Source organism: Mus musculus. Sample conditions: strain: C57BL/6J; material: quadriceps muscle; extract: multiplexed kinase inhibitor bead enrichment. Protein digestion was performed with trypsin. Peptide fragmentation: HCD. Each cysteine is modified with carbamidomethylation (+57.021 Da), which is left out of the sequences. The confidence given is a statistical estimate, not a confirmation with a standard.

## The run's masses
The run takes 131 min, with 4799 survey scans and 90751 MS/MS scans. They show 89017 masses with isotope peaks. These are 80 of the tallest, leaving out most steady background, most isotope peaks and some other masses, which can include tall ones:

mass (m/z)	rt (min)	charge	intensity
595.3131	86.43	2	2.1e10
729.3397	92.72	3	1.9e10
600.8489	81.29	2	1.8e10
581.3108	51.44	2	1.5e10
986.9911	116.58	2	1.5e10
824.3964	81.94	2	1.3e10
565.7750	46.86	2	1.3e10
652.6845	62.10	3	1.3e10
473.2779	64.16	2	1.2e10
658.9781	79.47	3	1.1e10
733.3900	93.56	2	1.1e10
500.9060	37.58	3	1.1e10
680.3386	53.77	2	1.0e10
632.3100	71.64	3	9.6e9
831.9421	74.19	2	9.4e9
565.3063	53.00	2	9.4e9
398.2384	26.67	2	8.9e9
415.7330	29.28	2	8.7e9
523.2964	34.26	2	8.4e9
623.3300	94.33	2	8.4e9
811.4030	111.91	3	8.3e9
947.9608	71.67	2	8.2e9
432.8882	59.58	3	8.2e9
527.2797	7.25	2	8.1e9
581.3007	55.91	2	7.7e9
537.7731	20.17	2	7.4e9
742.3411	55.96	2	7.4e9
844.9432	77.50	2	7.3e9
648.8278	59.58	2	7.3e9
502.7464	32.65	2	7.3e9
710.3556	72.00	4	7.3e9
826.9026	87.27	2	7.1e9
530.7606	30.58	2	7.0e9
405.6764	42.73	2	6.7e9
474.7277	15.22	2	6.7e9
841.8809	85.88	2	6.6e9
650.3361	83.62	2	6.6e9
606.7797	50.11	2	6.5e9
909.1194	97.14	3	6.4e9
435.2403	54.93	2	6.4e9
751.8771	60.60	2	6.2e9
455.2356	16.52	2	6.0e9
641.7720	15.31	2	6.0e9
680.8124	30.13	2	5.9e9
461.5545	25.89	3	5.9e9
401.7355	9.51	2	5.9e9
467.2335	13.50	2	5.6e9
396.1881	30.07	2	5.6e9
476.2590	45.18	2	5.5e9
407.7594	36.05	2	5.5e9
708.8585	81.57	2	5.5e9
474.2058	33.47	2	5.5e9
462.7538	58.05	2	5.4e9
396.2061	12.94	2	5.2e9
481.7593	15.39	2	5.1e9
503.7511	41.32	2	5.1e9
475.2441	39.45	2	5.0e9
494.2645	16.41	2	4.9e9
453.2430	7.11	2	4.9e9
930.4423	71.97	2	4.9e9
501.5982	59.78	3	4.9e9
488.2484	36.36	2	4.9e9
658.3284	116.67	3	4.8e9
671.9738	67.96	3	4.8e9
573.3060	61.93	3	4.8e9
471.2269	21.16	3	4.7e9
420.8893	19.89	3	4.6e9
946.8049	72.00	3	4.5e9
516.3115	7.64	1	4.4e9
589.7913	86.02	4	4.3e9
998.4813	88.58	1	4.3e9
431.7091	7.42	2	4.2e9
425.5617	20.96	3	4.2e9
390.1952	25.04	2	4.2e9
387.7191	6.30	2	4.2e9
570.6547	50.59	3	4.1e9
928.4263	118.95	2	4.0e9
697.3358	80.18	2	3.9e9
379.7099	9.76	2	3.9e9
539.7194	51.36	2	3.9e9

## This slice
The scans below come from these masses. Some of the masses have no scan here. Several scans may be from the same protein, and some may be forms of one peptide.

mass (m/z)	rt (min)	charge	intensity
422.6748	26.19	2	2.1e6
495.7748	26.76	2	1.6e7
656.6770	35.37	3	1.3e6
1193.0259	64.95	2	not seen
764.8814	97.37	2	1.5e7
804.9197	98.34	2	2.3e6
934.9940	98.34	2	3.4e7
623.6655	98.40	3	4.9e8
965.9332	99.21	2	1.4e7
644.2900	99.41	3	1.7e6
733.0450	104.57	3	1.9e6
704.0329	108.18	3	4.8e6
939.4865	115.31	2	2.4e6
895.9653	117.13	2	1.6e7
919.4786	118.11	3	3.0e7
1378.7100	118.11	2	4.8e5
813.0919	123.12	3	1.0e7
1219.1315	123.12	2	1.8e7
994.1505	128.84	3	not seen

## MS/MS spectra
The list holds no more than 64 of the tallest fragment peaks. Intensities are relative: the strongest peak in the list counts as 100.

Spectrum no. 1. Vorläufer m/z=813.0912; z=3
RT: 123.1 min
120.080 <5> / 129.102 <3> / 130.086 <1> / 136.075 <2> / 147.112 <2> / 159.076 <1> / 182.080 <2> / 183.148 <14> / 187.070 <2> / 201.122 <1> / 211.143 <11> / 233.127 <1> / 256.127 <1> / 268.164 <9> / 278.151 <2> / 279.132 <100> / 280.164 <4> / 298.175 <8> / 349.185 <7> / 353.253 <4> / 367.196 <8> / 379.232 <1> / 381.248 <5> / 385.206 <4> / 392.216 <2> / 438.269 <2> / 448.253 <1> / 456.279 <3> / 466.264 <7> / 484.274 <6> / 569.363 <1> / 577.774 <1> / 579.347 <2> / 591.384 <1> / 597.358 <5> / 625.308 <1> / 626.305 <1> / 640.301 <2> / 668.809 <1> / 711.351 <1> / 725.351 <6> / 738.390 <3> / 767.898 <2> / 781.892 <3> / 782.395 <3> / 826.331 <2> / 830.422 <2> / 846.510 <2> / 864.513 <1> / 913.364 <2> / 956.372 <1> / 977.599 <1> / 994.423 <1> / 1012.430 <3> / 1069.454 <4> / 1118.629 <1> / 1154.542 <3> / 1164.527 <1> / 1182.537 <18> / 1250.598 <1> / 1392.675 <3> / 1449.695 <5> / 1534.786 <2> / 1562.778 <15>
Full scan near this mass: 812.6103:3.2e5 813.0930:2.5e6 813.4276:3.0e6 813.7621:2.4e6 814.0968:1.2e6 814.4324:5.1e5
Assignments:
m/z 182.080: y_1 +Y
m/z 279.132: y_2 +P
m/z 392.216: y_3 +I
m/z 187.070: b_2 +GE
m/z 826.331: b_7
m/z 913.364: b_8 +S
m/z 1012.430: b_9 +V
m/z 1069.454: b_10 +G
m/z 1182.537: b_11 +L
m/z 640.301: b_12++ +P
m/z 1392.675: b_13 +I
m/z 1449.695: b_14 +G
m/z 725.351: b_14++
m/z 1562.778: b_15 +L
m/z 781.892: b_15++
m/z 830.422: b_16++ +P
m/z 994.423: b_9-H2O
m/z 1164.527: b_11-H2O
m/z 159.076: a_2
m/z 1154.542: a_11
m/z 1534.786: a_15
m/z 183.148: internal LP-CO
m/z 201.122: internal LS
m/z 211.143: internal LP
m/z 268.164: internal GLP
m/z 280.164: internal PLS-H2O
m/z 298.175: internal PLS
m/z 381.248: internal GLPI
m/z 385.206: internal PLSS
m/z 484.274: internal PLSSV
m/z 591.384: internal PIGLPL
m/z 597.358: internal PLSSVI
m/z 625.308: internal PFHSVG
m/z 120.080: Imm-F
m/z 136.075: Imm-Y
m/z 782.395: b_15++ isotope
Candidate: GEEEPFHSVGLPIGLPLSSVIPY [confident, 99%]
Source protein: Myomesin 2 (Myom2, Q14BI5)

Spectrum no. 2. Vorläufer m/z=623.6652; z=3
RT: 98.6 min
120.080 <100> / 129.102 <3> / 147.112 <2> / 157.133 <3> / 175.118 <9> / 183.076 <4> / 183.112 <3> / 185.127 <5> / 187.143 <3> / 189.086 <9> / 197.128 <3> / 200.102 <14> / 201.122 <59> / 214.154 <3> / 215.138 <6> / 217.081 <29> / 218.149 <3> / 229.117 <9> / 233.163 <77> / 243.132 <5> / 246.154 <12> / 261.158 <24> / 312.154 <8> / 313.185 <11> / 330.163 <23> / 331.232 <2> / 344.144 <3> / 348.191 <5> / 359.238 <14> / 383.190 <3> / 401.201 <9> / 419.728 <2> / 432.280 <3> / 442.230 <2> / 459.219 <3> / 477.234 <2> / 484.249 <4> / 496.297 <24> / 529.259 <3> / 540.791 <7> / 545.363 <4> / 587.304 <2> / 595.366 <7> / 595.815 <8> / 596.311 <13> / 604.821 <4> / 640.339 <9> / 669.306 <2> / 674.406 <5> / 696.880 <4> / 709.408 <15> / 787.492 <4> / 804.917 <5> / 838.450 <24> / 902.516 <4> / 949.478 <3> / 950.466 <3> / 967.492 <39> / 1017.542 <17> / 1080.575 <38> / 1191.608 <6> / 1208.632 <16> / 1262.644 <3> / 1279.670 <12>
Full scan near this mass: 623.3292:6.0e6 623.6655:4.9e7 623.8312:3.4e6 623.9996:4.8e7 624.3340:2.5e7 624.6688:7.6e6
Assignments:
m/z 175.118: y_1 +R
m/z 246.154: y_2 +A
m/z 359.238: y_3 +L
m/z 496.297: y_4 +H
m/z 595.366: y_5 +V
m/z 709.408: y_6 +N
m/z 838.450: y_7 +E
m/z 419.728: y_7++
m/z 967.492: y_8 +E
m/z 484.249: y_8++
m/z 1080.575: y_9 +L
m/z 540.791: y_9++
m/z 1208.632: y_10 +Q
m/z 604.821: y_10++
m/z 1279.670: y_11 +A
m/z 640.339: y_11++
m/z 696.880: y_12++ +L
m/z 804.917: y_14++ +SE
m/z 261.158: b_2 +FL
m/z 348.191: b_3 +S
m/z 477.234: b_4 +E
m/z 949.478: y_8-H2O
m/z 950.466: y_8-NH3
m/z 1191.608: y_10-NH3
m/z 595.815: y_10-H2O++
m/z 596.311: y_10-NH3++
m/z 1262.644: y_11-NH3
m/z 459.219: b_4-H2O
m/z 233.163: a_2
m/z 157.133: internal LA-CO
m/z 183.112: internal LS-H2O
m/z 185.127: internal LA
m/z 189.086: internal SE-CO
m/z 200.102: internal AQ
m/z 201.122: internal LS
m/z 215.138: internal EL-CO
m/z 217.081: internal SE
m/z 243.132: internal EL
m/z 312.154: internal LSE-H2O
m/z 313.185: internal LAQ
m/z 330.163: internal LSE
m/z 401.201: internal SELA
m/z 442.230: internal ELAQ
m/z 120.080: Imm-F
Candidate: FLSELAQLEENVHLAR [confident, 99%]
Source protein: Myomesin 2 (Myom2, Q14BI5)
Apparently also in the isolation window: DIDDLELTLAK [z=2] - y_1 147.112, y_2 218.149, b_2 229.117, y_3 331.232, b_3 344.144, y_4 432.280, y_5 545.363, y_6 674.406, y_7 787.492, y_8 902.516, y_9 1017.542

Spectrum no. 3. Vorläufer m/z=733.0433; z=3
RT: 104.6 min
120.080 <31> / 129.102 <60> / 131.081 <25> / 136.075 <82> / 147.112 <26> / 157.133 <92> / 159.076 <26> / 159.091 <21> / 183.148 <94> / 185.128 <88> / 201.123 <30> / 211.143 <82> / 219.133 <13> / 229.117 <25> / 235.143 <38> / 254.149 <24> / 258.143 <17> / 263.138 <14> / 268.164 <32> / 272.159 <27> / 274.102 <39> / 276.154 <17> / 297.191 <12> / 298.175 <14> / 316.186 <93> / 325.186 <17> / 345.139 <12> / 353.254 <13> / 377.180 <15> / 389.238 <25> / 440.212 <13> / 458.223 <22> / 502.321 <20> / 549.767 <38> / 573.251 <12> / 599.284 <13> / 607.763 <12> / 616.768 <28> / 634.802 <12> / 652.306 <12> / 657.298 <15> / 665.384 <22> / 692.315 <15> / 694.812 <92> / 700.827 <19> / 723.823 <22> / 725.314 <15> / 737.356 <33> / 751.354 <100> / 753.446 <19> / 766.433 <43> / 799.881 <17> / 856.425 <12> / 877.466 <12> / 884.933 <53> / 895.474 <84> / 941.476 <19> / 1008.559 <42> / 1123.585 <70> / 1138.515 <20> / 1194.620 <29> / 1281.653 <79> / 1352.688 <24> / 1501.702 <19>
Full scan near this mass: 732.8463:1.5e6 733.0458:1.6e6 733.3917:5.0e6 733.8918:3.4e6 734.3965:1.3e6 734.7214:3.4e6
Assignments:
m/z 219.133: y_2 +LS
m/z 316.186: y_3 +P
m/z 573.251: b_9++
m/z 616.768: b_10++ +S
m/z 694.812: b_12++ +VG
m/z 1501.702: b_13 +L
m/z 751.354: b_13++
m/z 799.881: b_14++ +P
m/z 856.425: b_15++ +I
m/z 884.933: b_16++ +G
m/z 941.476: b_17++ +L
m/z 201.123: y_2-H2O
m/z 298.175: y_3-H2O
m/z 607.763: b_10-H2O++
m/z 657.298: b_11-H2O++
m/z 268.164: internal GLP
m/z 120.080: Imm-F
m/z 136.075: Imm-Y
Candidate: YRGEEEPFHSVGLPIGLPLS [probable, 90%]
Source protein: Myomesin 2 (Myom2, Q14BI5)

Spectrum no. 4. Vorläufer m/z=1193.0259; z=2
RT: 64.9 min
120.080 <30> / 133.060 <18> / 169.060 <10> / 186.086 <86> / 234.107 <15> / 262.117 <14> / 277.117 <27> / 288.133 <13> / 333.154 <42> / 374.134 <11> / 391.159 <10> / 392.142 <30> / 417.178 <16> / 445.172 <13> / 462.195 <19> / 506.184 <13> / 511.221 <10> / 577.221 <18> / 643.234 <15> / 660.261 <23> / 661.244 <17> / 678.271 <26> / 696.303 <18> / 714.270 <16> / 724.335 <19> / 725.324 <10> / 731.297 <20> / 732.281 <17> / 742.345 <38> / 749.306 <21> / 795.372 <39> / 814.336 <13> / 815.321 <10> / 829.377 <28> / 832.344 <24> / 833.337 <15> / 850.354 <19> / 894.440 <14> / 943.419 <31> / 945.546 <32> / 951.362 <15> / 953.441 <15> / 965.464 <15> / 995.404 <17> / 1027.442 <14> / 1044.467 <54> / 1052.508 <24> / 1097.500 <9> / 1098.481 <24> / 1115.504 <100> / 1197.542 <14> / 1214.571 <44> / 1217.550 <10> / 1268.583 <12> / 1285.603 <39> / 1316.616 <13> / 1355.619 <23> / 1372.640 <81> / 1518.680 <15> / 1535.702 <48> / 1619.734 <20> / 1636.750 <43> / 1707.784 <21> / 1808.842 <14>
Assignments:
m/z 133.060: y_1 +N
m/z 234.107: y_2 +T
m/z 742.345: y_7
m/z 829.377: y_8 +S
m/z 943.419: y_9 +N
m/z 1044.467: y_10 +T
m/z 1115.504: y_11 +A
m/z 1214.571: y_12 +V
m/z 1285.603: y_13 +A
m/z 1372.640: y_14 +S
m/z 1535.702: y_15 +Y
m/z 1636.750: y_16 +T
m/z 1707.784: y_17 +A
m/z 1808.842: y_18 +T
m/z 186.086: b_2 +AN
m/z 333.154: b_3 +F
m/z 462.195: b_4 +E
m/z 577.221: b_5 +D
m/z 678.271: b_6 +T
m/z 749.306: b_7 +A
m/z 850.354: b_8 +T
m/z 724.335: y_7-H2O
m/z 725.324: y_7-NH3
m/z 1027.442: y_10-NH3
m/z 1097.500: y_11-H2O
m/z 1098.481: y_11-NH3
m/z 1197.542: y_12-NH3
m/z 1268.583: y_13-NH3
m/z 1355.619: y_14-NH3
m/z 1518.680: y_15-NH3
m/z 1619.734: y_16-NH3
m/z 169.060: b_2-NH3
m/z 445.172: b_4-NH3
m/z 660.261: b_6-H2O
m/z 661.244: b_6-NH3
m/z 731.297: b_7-H2O
m/z 732.281: b_7-NH3
m/z 832.344: b_8-H2O
m/z 995.404: b_9-H2O
m/z 262.117: internal NF
m/z 277.117: internal FE
m/z 374.134: internal FED-H2O
m/z 391.159: internal NFE
m/z 392.142: internal FED
m/z 506.184: internal NFED
m/z 120.080: Imm-F
Candidate: ANFEDTATYSAVATNSHGQVSTN [confident, 99%]
Source protein: Myomesin 2 (Myom2, Q14BI5)

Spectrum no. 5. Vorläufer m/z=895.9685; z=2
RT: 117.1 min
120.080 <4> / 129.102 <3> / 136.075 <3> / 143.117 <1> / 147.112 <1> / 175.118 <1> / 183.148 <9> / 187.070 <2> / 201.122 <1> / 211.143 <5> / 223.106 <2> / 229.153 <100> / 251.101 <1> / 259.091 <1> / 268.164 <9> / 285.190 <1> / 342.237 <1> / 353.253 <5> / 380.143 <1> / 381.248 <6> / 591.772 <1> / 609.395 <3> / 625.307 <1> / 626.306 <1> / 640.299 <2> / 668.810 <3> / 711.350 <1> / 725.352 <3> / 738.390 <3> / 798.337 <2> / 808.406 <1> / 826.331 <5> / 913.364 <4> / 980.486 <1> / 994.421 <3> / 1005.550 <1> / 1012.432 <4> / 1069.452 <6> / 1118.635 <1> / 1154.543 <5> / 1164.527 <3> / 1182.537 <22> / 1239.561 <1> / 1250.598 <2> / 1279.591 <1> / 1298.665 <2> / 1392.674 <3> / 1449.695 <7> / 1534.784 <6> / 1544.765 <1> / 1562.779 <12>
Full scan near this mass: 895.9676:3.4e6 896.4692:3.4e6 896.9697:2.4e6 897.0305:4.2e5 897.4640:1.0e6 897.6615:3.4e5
Relative to scan 1, the neutral mass is about 646.33 Da lighter. The peaks in common include scan 1's b_9, b_10, b_11, b_12++, b_13, b_14, b_14++ and b_15.
Assignments:
m/z 229.153: y_2 +PL
m/z 342.237: y_3 +L
m/z 609.395: y_6 +PIG
m/z 187.070: b_2 +GE
m/z 826.331: b_7
m/z 913.364: b_8 +S
m/z 1012.432: b_9 +V
m/z 1069.452: b_10 +G
m/z 1182.537: b_11 +L
m/z 591.772: b_11++
m/z 1279.591: b_12 +P
m/z 640.299: b_12++
m/z 1392.674: b_13 +I
m/z 1449.695: b_14 +G
m/z 725.352: b_14++
m/z 1562.779: b_15 +L
m/z 211.143: y_2-H2O
m/z 381.248: y_4-H2O
m/z 994.421: b_9-H2O
m/z 1164.527: b_11-H2O
m/z 1544.765: b_15-H2O
m/z 798.337: a_7
m/z 1154.543: a_11
m/z 1534.784: a_15
m/z 259.091: internal EE
m/z 268.164: internal GLP
m/z 625.307: internal PFHSVG
m/z 120.080: Imm-F
Candidate: GEEEPFHSVGLPIGLPL [confident, 99%]
Source protein: Myomesin 2 (Myom2, Q14BI5)

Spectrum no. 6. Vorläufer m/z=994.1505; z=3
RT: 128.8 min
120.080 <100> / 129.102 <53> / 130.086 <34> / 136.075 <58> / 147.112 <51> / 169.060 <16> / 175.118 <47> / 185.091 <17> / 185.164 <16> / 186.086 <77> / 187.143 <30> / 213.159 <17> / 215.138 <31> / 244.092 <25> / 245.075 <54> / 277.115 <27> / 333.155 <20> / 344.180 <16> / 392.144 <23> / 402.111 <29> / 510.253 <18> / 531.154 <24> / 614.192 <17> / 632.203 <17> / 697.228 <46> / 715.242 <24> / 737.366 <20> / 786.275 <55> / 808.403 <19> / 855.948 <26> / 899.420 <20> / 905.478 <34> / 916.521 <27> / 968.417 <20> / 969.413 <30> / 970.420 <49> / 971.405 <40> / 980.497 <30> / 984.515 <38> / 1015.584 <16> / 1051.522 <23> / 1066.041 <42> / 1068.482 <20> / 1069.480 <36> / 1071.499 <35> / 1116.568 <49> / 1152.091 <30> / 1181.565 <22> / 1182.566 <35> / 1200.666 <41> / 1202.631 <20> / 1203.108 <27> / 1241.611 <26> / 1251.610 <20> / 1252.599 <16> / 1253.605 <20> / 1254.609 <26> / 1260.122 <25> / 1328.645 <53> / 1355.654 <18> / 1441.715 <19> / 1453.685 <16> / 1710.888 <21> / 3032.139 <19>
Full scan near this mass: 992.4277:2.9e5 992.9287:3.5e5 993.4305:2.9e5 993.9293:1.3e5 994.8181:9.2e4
Relative to scan 4, the neutral mass is about 595.39 Da heavier. Recurring here: scan 4's b_2 and b_3. Shifted by that mass: that scan's y_11 to 1710.888 (y_17 here).
Assignments:
m/z 175.118: y_1 +R
m/z 916.521: y_9
m/z 1015.584: y_10 +V
m/z 1200.666: y_12 +GQ
m/z 1710.888: y_17
m/z 855.948: y_17++
m/z 905.478: y_18++ +V
m/z 984.515: y_20++ +SA
m/z 1066.041: y_21++ +Y
m/z 1116.568: y_22++ +T
m/z 1152.091: y_23++ +A
m/z 1260.122: y_25++ +DT
m/z 186.086: b_2 +AN
m/z 333.155: b_3 +F
m/z 1251.610: y_25-NH3++
m/z 169.060: b_2-NH3
m/z 392.144: internal FED
m/z 120.080: Imm-F
m/z 136.075: Imm-Y
Candidate: ANFEDTATYSAVATNSHGQVSTNAAVVVR [confident, 99%]
Source protein: Myomesin 2 (Myom2, Q14BI5)

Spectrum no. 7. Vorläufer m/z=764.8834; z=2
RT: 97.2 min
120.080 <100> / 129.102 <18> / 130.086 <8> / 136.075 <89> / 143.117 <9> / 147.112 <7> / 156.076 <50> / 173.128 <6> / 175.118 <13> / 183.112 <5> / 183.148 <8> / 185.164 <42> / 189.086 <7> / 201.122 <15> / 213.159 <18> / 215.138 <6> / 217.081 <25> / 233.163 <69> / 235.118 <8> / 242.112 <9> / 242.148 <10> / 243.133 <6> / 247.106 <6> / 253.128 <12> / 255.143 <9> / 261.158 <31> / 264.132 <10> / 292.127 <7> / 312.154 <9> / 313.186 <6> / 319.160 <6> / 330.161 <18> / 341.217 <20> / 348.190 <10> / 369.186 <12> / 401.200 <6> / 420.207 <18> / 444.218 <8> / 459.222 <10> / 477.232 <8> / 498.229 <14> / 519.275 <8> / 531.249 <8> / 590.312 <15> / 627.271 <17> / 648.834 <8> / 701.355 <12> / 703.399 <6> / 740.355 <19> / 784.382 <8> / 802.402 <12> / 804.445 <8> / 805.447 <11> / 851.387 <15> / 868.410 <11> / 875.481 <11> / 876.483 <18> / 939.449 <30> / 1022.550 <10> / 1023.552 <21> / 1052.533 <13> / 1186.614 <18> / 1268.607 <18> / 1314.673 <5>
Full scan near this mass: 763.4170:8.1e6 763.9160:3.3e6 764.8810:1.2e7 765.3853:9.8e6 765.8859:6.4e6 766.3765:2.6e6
Against scan 2, this peptide measures about 340.22 Da lighter. Shared peaks include that scan's b_2, b_3 and b_4. Moved by the same mass: scan 2's y_4 to 156.076 (y_1 here), y_5 to 255.143 (y_2 here), y_6 to 369.186 (y_3 here), y_7 to 498.229 (y_4 here), y_8 to 627.271 (y_5 here).
Assignments:
m/z 156.076: y_1 +H
m/z 255.143: y_2 +V
m/z 369.186: y_3 +N
m/z 498.229: y_4 +E
m/z 627.271: y_5 +E
m/z 740.355: y_6 +L
m/z 868.410: y_7 +Q
m/z 939.449: y_8 +A
m/z 1052.533: y_9 +L
m/z 1268.607: y_11 +SE
m/z 261.158: b_2 +FL
m/z 348.190: b_3 +S
m/z 477.232: b_4 +E
m/z 590.312: b_5 +L
m/z 851.387: y_7-NH3
m/z 459.222: b_4-H2O
m/z 233.163: a_2
m/z 173.128: internal LS-CO
m/z 183.112: internal LS-H2O
m/z 189.086: internal SE-CO
m/z 201.122: internal LS
m/z 215.138: internal EL-CO
m/z 217.081: internal SE
m/z 242.148: internal QL
m/z 243.133: internal EL
m/z 313.186: internal LAQ
m/z 401.200: internal SELA
m/z 120.080: Imm-F
Candidate: FLSELAQLEENVH [confident, 99%]
Source protein: Myomesin 2 (Myom2, Q14BI5)

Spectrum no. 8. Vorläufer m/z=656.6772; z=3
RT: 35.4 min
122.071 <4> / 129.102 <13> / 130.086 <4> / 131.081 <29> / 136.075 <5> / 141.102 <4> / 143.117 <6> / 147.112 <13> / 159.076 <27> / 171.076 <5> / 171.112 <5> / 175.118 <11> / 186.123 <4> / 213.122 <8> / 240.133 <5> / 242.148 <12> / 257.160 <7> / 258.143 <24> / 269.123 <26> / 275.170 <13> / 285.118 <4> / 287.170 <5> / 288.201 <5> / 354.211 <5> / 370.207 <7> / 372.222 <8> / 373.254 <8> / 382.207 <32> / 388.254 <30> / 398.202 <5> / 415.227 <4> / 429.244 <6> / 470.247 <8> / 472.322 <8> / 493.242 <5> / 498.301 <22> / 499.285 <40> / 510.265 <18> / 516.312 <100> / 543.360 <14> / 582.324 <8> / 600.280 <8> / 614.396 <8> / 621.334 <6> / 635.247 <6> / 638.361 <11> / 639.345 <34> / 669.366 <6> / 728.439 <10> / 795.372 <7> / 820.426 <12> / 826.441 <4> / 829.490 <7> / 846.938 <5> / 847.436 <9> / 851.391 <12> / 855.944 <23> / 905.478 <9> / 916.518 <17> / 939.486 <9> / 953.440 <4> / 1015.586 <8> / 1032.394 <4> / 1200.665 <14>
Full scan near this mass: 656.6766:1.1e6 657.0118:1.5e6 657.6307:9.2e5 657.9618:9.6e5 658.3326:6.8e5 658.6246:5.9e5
Compared with scan 6, this peptide measures about 1012.42 Da lighter. Shared peaks include that scan's y_1, y_9, y_10, y_12, y_17++ and y_18++.
Assignments:
m/z 175.118: y_1 +R
m/z 373.254: y_3 +VV
m/z 472.322: y_4 +V
m/z 543.360: y_5 +A
m/z 614.396: y_6 +A
m/z 728.439: y_7 +N
m/z 829.490: y_8 +T
m/z 916.518: y_9 +S
m/z 1015.586: y_10 +V
m/z 1200.665: y_12 +GQ
m/z 669.366: y_13++ +H
m/z 820.426: y_16++ +TNS
m/z 855.944: y_17++ +A
m/z 905.478: y_18++ +V
m/z 159.076: b_2 +SA
m/z 258.143: b_3 +V
m/z 953.440: b_10
m/z 257.160: y_2-NH3
m/z 846.938: y_17-H2O++
m/z 847.436: y_17-NH3++
m/z 240.133: b_3-H2O
m/z 131.081: a_2
m/z 242.148: internal AVA
Candidate: SAVATNSHGQVSTNAAVVVR [confident, 99%]
Source protein: Myomesin 2 (Myom2, Q14BI5)

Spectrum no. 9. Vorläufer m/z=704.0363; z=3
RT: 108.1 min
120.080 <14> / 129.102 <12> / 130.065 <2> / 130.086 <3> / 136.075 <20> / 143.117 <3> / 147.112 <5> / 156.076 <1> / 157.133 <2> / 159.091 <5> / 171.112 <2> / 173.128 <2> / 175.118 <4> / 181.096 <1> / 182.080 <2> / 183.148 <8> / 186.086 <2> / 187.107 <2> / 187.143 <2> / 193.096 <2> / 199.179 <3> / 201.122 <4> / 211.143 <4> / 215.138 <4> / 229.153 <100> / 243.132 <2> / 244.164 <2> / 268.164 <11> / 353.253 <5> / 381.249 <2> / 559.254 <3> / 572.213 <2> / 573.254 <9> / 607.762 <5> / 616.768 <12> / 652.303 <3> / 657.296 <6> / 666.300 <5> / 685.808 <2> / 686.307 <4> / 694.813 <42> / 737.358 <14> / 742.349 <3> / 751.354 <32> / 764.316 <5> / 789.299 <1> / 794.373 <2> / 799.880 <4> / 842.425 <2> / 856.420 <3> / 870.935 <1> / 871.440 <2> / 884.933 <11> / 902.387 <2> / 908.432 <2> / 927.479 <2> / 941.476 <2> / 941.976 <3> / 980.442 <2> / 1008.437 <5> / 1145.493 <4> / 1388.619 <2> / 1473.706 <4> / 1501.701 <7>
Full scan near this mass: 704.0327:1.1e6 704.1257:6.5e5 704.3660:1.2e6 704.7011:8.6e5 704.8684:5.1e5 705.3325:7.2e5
Against scan 3, this peptide measures about 87.02 Da lighter. Shared peaks include that scan's b_10++, b_12++, b_13, b_13++, b_14++, b_15++, b_16++ and b_17++.
Assignments:
m/z 229.153: y_2 +PL
m/z 764.316: b_6
m/z 1008.437: b_8 +PF
m/z 1145.493: b_9 +H
m/z 573.254: b_9++
m/z 616.768: b_10++ +S
m/z 666.300: b_11++ +V
m/z 1388.619: b_12 +G
m/z 694.813: b_12++
m/z 1501.701: b_13 +L
m/z 751.354: b_13++
m/z 799.880: b_14++ +P
m/z 856.420: b_15++ +I
m/z 884.933: b_16++ +G
m/z 941.476: b_17++ +L
m/z 211.143: y_2-H2O
m/z 381.249: y_4-H2O
m/z 607.762: b_10-H2O++
m/z 657.296: b_11-H2O++
m/z 685.808: b_12-H2O++
m/z 742.349: b_13-H2O++
m/z 980.442: a_8
m/z 1473.706: a_13
m/z 143.117: internal GL-CO
m/z 171.112: internal GL
m/z 187.107: internal SV
m/z 268.164: internal GLP
m/z 120.080: Imm-F
m/z 136.075: Imm-Y
m/z 686.307: b_12-H2O++ isotope
m/z 941.976: b_17++ isotope
Candidate: YRGEEEPFHSVGLPIGLPL [confident, 99%]
Source protein: Myomesin 2 (Myom2, Q14BI5)

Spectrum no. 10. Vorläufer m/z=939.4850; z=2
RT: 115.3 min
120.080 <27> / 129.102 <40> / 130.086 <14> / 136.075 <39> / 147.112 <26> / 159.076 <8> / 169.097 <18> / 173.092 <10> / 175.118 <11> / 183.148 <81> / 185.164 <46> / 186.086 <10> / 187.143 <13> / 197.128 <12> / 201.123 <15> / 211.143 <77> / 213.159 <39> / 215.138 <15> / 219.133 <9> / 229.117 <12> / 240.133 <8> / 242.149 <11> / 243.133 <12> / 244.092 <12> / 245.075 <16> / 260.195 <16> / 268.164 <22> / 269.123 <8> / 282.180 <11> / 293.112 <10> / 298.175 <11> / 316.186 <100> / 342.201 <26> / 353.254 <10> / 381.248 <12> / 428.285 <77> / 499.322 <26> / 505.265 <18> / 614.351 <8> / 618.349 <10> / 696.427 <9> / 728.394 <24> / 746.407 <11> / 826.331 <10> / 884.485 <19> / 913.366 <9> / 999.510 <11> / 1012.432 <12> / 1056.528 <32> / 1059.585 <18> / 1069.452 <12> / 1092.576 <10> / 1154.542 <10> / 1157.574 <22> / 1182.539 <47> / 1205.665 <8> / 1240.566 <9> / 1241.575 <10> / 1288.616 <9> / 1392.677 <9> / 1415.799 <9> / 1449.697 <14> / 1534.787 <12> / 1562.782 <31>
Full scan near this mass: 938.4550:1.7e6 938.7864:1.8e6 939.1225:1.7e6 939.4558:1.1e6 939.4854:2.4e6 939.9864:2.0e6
Against scan 5, this peptide measures about 87.03 Da heavier. Recurring here: that scan's b_7, b_8, b_9, b_10, b_11, b_13, b_14 and b_15. Moved by the same mass: that scan's y_2 to 316.186 (y_3 here), y_6 to 696.427 (y_7 here).
Assignments:
m/z 219.133: y_2 +LS
m/z 316.186: y_3 +P
m/z 696.427: y_7
m/z 826.331: b_7
m/z 913.366: b_8 +S
m/z 1012.432: b_9 +V
m/z 1069.452: b_10 +G
m/z 1182.539: b_11 +L
m/z 1392.677: b_13 +PI
m/z 1449.697: b_14 +G
m/z 1562.782: b_15 +L
m/z 201.123: y_2-H2O
m/z 298.175: y_3-H2O
m/z 1415.799: y_14-H2O
m/z 159.076: a_2
m/z 1154.542: a_11
m/z 1534.787: a_15
m/z 268.164: internal GLP
m/z 381.248: internal GLPI
m/z 120.080: Imm-F
Candidate: GEEEPFHSVGLPIGLPLS [confident, 99%]
Source protein: Myomesin 2 (Myom2, Q14BI5)

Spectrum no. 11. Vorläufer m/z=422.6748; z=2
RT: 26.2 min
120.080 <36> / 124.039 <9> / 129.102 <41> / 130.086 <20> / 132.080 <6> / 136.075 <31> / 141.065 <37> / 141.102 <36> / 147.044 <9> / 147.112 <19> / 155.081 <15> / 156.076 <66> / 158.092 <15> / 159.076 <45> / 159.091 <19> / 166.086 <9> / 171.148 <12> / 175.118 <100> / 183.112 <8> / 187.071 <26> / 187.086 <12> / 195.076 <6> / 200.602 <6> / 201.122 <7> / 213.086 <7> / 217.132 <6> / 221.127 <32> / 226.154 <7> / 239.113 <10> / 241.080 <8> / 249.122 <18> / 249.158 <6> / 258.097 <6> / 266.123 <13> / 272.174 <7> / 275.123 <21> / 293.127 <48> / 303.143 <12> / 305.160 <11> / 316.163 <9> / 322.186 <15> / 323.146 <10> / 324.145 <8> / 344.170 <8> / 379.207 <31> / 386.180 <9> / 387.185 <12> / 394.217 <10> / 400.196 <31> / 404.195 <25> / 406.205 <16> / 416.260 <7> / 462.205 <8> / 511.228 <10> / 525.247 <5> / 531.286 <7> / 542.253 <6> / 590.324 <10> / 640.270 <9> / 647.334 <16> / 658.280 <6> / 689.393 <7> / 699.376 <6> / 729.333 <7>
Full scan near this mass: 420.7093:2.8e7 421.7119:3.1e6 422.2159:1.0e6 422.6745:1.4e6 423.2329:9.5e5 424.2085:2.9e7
Assignments:
m/z 156.076: y_1 +H
m/z 303.143: y_2 +F
m/z 400.196: y_3 +P
m/z 658.280: y_5 +EE
m/z 187.071: b_2 +GE
m/z 511.228: y_4-H2O
m/z 640.270: y_5-H2O
m/z 159.076: a_2
m/z 120.080: Imm-F
Candidate: GEEEPFH [probable, 90%]
Source protein: Myomesin 2 (Myom2, Q14BI5)

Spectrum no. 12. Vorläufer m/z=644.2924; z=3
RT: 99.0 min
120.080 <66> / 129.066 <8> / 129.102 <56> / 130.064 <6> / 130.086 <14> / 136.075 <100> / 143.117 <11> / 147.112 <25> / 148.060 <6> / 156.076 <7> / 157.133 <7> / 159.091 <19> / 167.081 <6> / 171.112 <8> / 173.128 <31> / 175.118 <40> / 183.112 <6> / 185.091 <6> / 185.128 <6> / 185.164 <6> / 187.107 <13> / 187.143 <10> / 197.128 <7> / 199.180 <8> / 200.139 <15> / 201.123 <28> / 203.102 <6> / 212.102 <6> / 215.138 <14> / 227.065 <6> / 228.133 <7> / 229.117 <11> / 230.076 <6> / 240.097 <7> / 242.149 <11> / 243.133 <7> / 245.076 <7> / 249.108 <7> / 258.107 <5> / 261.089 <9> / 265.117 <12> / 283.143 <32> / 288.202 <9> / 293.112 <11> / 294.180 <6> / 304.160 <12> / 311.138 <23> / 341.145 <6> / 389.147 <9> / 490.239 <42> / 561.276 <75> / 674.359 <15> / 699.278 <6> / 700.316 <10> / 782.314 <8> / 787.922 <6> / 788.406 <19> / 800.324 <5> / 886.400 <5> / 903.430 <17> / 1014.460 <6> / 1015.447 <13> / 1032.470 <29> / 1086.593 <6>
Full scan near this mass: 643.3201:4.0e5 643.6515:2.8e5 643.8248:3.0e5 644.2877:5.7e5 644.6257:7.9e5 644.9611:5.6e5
Assignments:
m/z 175.118: y_1 +R
m/z 304.160: y_2 +E
m/z 490.239: y_3 +W
m/z 561.276: y_4 +A
m/z 674.359: y_5 +L
m/z 788.406: y_6 +N
m/z 903.430: y_7 +D
m/z 1032.470: y_8 +E
m/z 311.138: b_2 +YF
m/z 699.278: b_5 +MEQ
m/z 800.324: b_6 +T
m/z 886.400: y_7-NH3
m/z 1014.460: y_8-H2O
m/z 1015.447: y_8-NH3
m/z 782.314: b_6-H2O
m/z 283.143: a_2
m/z 157.133: internal LA-CO
m/z 173.128: internal TV-CO
m/z 183.112: internal TV-H2O
m/z 185.128: internal LA
m/z 200.139: internal NL-CO
m/z 201.123: internal TV
m/z 227.065: internal ED-H2O
m/z 228.133: internal NL
m/z 229.117: internal VE
m/z 230.076: internal DN
m/z 240.097: internal EQ-H2O
m/z 245.076: internal ED
m/z 258.107: internal EQ
m/z 261.089: internal ME
m/z 389.147: internal MEQ
m/z 120.080: Imm-F
m/z 136.075: Imm-Y
m/z 159.091: Imm-W
Candidate: YFMEQTVEDNLAWER [confident, 99%]
Source protein: Myomesin 2 (Myom2, Q14BI5)

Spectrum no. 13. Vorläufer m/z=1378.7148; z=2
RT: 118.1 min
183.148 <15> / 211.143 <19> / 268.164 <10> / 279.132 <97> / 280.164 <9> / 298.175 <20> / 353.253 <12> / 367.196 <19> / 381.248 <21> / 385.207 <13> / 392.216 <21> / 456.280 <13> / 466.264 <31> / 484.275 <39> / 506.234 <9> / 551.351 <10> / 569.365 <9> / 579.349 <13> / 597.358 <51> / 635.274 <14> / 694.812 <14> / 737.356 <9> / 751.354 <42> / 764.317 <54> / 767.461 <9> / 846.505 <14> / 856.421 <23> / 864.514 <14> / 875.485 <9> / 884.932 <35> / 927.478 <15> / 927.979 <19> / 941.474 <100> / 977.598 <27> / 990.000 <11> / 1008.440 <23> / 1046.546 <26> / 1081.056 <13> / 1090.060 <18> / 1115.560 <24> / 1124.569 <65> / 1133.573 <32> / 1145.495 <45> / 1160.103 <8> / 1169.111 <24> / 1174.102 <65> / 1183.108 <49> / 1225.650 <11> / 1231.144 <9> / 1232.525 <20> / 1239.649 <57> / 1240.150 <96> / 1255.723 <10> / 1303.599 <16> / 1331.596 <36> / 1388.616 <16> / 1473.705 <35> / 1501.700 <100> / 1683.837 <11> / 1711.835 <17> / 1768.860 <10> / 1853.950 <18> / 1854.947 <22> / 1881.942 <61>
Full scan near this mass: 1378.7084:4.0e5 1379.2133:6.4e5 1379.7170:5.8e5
Relative to scan 1, this peptide measures about 319.16 Da heavier. Recurring here: that scan's y_2 and y_3. Moved by the same mass: scan 1's b_2 to 506.234 (b_4 here), b_7 to 1145.495 (b_9 here), b_8 to 1232.525 (b_10 here), b_9 to 1331.596 (b_11 here), b_10 to 1388.616 (b_12 here).
Assignments:
m/z 279.132: y_2 +PY
m/z 392.216: y_3 +I
m/z 875.485: y_8
m/z 1255.723: y_12
m/z 506.234: b_4
m/z 635.274: b_5 +E
m/z 764.317: b_6 +E
m/z 1008.440: b_8 +PF
m/z 1145.495: b_9 +H
m/z 1232.525: b_10 +S
m/z 1331.596: b_11 +V
m/z 1388.616: b_12 +G
m/z 694.812: b_12++
m/z 1501.700: b_13 +L
m/z 751.354: b_13++
m/z 1711.835: b_15 +PI
m/z 856.421: b_15++
m/z 1768.860: b_16 +G
m/z 884.932: b_16++
m/z 1881.942: b_17 +L
m/z 941.474: b_17++
m/z 990.000: b_18++ +P
m/z 1046.546: b_19++ +L
m/z 1090.060: b_20++ +S
m/z 1133.573: b_21++ +S
m/z 1183.108: b_22++ +V
m/z 1239.649: b_23++ +I
m/z 1081.056: b_20-H2O++
m/z 1124.569: b_21-H2O++
m/z 1174.102: b_22-H2O++
m/z 1231.144: b_23-NH3++
m/z 1303.599: a_11
m/z 1473.705: a_13
m/z 1683.837: a_15
m/z 1853.950: a_17
m/z 183.148: internal LP-CO
m/z 211.143: internal LP
m/z 268.164: internal GLP
m/z 280.164: internal PLS-H2O
m/z 298.175: internal PLS
m/z 381.248: internal GLPI
m/z 385.207: internal PLSS
m/z 484.275: internal PLSSV
m/z 597.358: internal PLSSVI
m/z 1240.150: b_23++ isotope
m/z 1854.947: a_17 isotope
Candidate: YRGEEEPFHSVGLPIGLPLSSVIPY [confident, 99%]
Source protein: Myomesin 2 (Myom2, Q14BI5)

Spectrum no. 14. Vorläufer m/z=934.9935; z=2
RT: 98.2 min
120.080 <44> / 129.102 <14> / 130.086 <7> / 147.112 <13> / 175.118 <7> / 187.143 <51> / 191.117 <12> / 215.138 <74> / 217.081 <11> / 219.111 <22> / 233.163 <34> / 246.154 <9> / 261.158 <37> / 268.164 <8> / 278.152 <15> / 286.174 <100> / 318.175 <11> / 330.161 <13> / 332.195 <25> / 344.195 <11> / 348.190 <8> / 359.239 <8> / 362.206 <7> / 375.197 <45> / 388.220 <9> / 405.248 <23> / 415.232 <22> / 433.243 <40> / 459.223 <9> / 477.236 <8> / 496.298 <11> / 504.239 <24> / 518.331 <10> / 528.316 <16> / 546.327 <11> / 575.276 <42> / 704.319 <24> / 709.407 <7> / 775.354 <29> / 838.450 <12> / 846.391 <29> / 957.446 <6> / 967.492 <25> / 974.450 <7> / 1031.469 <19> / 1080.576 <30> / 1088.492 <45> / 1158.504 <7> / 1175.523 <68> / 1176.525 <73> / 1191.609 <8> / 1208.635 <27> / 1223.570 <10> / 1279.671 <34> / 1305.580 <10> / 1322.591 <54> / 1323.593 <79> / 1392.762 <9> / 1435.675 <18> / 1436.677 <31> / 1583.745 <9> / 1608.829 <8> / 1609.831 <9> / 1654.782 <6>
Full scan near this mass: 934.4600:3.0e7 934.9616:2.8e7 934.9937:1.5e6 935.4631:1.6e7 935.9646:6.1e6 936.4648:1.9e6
Same neutral mass as scan 2, in a different charge state and at about the same time. Shared peaks include that scan's y_3, y_4, y_6, y_7, y_8, y_9, y_10 and y_11.
Assignments:
m/z 175.118: y_1 +R
m/z 246.154: y_2 +A
m/z 359.239: y_3 +L
m/z 496.298: y_4 +H
m/z 709.407: y_6 +NV
m/z 838.450: y_7 +E
m/z 967.492: y_8 +E
m/z 1080.576: y_9 +L
m/z 1208.635: y_10 +Q
m/z 1279.671: y_11 +A
m/z 1392.762: y_12 +L
m/z 1608.829: y_14 +SE
m/z 261.158: b_2 +FL
m/z 348.190: b_3 +S
m/z 477.236: b_4 +E
m/z 1191.609: y_10-NH3
m/z 459.223: b_4-H2O
m/z 233.163: a_2
m/z 120.080: Imm-F
m/z 1609.831: y_14 isotope
Candidate: FLSELAQLEENVHLAR [confident, 99%]
Source protein: Myomesin 2 (Myom2, Q14BI5)

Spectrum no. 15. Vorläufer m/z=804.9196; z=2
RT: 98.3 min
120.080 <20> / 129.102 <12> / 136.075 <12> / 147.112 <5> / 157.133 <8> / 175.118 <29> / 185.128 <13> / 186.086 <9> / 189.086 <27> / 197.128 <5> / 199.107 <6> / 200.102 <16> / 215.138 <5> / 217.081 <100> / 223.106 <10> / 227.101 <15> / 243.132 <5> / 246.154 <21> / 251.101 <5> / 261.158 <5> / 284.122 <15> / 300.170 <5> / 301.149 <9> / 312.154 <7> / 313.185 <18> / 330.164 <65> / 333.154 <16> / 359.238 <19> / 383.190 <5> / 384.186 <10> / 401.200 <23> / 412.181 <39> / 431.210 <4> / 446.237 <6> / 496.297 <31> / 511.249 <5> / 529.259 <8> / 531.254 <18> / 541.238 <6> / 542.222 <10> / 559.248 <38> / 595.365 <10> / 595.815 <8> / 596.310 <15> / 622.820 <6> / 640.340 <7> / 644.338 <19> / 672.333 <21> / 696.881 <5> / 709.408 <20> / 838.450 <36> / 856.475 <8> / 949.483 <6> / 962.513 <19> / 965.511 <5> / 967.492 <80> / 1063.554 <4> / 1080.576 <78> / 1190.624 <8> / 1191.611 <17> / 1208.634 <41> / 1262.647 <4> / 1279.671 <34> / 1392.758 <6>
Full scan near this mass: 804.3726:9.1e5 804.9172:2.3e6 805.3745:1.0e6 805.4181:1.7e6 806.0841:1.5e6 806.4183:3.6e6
Against scan 14, this peptide measures about 260.15 Da lighter. The two peak together, so the shorter may have broken off the longer in the ion source. The peaks in common include that scan's y_4, y_6, y_7, y_8, y_9, y_10, y_11 and y_12. Moved by the same mass: scan 14's b_4 to 217.081 (b_2 here).
Assignments:
m/z 175.118: y_1 +R
m/z 246.154: y_2 +A
m/z 359.238: y_3 +L
m/z 496.297: y_4 +H
m/z 595.365: y_5 +V
m/z 709.408: y_6 +N
m/z 838.450: y_7 +E
m/z 967.492: y_8 +E
m/z 1080.576: y_9 +L
m/z 1208.634: y_10 +Q
m/z 1279.671: y_11 +A
m/z 640.340: y_11++
m/z 1392.758: y_12 +L
m/z 696.881: y_12++
m/z 217.081: b_2 +SE
m/z 330.164: b_3 +L
m/z 401.200: b_4 +A
m/z 529.259: b_5 +Q
m/z 949.483: y_8-H2O
m/z 1063.554: y_9-NH3
m/z 1190.624: y_10-H2O
m/z 1191.611: y_10-NH3
m/z 595.815: y_10-H2O++
m/z 596.310: y_10-NH3++
m/z 1262.647: y_11-NH3
m/z 312.154: b_3-H2O
m/z 383.190: b_4-H2O
m/z 511.249: b_5-H2O
m/z 189.086: a_2
m/z 157.133: internal LA-CO
m/z 185.128: internal LA
m/z 200.102: internal AQ
m/z 215.138: internal EL-CO
m/z 243.132: internal EL
m/z 313.185: internal LAQ
Candidate: SELAQLEENVHLAR [confident, 99%]
Source protein: Myomesin 2 (Myom2, Q14BI5)

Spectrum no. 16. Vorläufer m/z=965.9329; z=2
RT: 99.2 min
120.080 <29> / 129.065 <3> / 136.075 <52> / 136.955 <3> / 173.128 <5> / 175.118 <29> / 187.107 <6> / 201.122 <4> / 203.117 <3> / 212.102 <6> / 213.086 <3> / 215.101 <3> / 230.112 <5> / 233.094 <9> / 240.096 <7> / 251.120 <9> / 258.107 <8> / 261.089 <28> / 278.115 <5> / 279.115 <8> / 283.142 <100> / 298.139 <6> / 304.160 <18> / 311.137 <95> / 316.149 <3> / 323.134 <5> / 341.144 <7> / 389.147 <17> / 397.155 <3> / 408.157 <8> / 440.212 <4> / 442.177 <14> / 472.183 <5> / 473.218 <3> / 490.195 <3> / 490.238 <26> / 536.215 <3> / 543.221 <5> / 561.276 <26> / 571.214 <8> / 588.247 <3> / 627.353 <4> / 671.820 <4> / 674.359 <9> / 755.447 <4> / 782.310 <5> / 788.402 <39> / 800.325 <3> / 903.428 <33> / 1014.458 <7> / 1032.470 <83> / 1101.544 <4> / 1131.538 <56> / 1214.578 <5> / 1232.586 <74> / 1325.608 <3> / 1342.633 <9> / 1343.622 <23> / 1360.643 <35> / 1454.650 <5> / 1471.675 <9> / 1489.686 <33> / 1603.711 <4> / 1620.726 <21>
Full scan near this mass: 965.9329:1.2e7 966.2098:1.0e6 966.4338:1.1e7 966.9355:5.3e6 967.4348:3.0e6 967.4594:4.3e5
The same neutral mass as scan 12, at another charge and at about the same time. Recurring here: that scan's y_1, y_2, y_3, y_4, y_5, y_6, y_7 and y_8.
Assignments:
m/z 175.118: y_1 +R
m/z 304.160: y_2 +E
m/z 490.238: y_3 +W
m/z 561.276: y_4 +A
m/z 674.359: y_5 +L
m/z 788.402: y_6 +N
m/z 903.428: y_7 +D
m/z 1032.470: y_8 +E
m/z 1131.538: y_9 +V
m/z 1232.586: y_10 +T
m/z 1360.643: y_11 +Q
m/z 1489.686: y_12 +E
m/z 1620.726: y_13 +M
m/z 311.137: b_2 +YF
m/z 442.177: b_3 +M
m/z 571.214: b_4 +E
m/z 800.325: b_6 +QT
m/z 1014.458: y_8-H2O
m/z 1214.578: y_10-H2O
m/z 1342.633: y_11-H2O
m/z 1343.622: y_11-NH3
m/z 671.820: y_11-H2O++
m/z 1471.675: y_12-H2O
m/z 1603.711: y_13-NH3
m/z 782.310: b_6-H2O
m/z 283.142: a_2
m/z 543.221: a_4
m/z 173.128: internal TV-CO
m/z 201.122: internal TV
m/z 212.102: internal QT-H2O
m/z 230.112: internal QT
m/z 233.094: internal ME-CO
m/z 240.096: internal EQ-H2O
m/z 251.120: internal FM-CO
m/z 258.107: internal EQ
m/z 261.089: internal ME
m/z 279.115: internal FM
m/z 389.147: internal MEQ
m/z 408.157: internal FME
m/z 490.195: internal MEQT
m/z 536.215: internal FMEQ
m/z 120.080: Imm-F
m/z 136.075: Imm-Y
Candidate: YFMEQTVEDNLAWER [confident, 99%]
Source protein: Myomesin 2 (Myom2, Q14BI5)

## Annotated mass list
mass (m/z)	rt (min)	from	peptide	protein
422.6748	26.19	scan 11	GEEEPFH	Myom2
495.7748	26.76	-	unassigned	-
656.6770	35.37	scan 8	SAVATNSHGQVSTNAAVVVR	Myom2
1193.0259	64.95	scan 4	ANFEDTATYSAVATNSHGQVSTN	Myom2
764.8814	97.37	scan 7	FLSELAQLEENVH	Myom2
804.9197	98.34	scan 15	SELAQLEENVHLAR	Myom2
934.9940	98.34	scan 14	FLSELAQLEENVHLAR	Myom2
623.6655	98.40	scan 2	FLSELAQLEENVHLAR	Myom2
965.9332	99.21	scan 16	YFMEQTVEDNLAWER	Myom2
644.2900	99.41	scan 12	YFMEQTVEDNLAWER	Myom2
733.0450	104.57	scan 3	YRGEEEPFHSVGLPIGLPLS	Myom2
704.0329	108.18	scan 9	YRGEEEPFHSVGLPIGLPL	Myom2
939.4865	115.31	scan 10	GEEEPFHSVGLPIGLPLS	Myom2
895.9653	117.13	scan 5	GEEEPFHSVGLPIGLPL	Myom2
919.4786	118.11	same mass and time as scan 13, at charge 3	YRGEEEPFHSVGLPIGLPLSSVIPY	Myom2
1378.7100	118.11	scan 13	YRGEEEPFHSVGLPIGLPLSSVIPY	Myom2
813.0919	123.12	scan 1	GEEEPFHSVGLPIGLPLSSVIPY	Myom2
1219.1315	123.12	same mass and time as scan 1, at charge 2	GEEEPFHSVGLPIGLPLSSVIPY	Myom2
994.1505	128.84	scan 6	ANFEDTATYSAVATNSHGQVSTNAAVVVR	Myom2

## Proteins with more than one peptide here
- Scans 1, 2, 3, 4, 5, 6, 7, 8, 9, 10, 11, 12, 13, 14, 15 and 16: 14 peptides of Myomesin 2 (Myom2, Q14BI5). These scans cover residues 104-119, 129-143, 219-247 and 249-273 of its 1463 residues.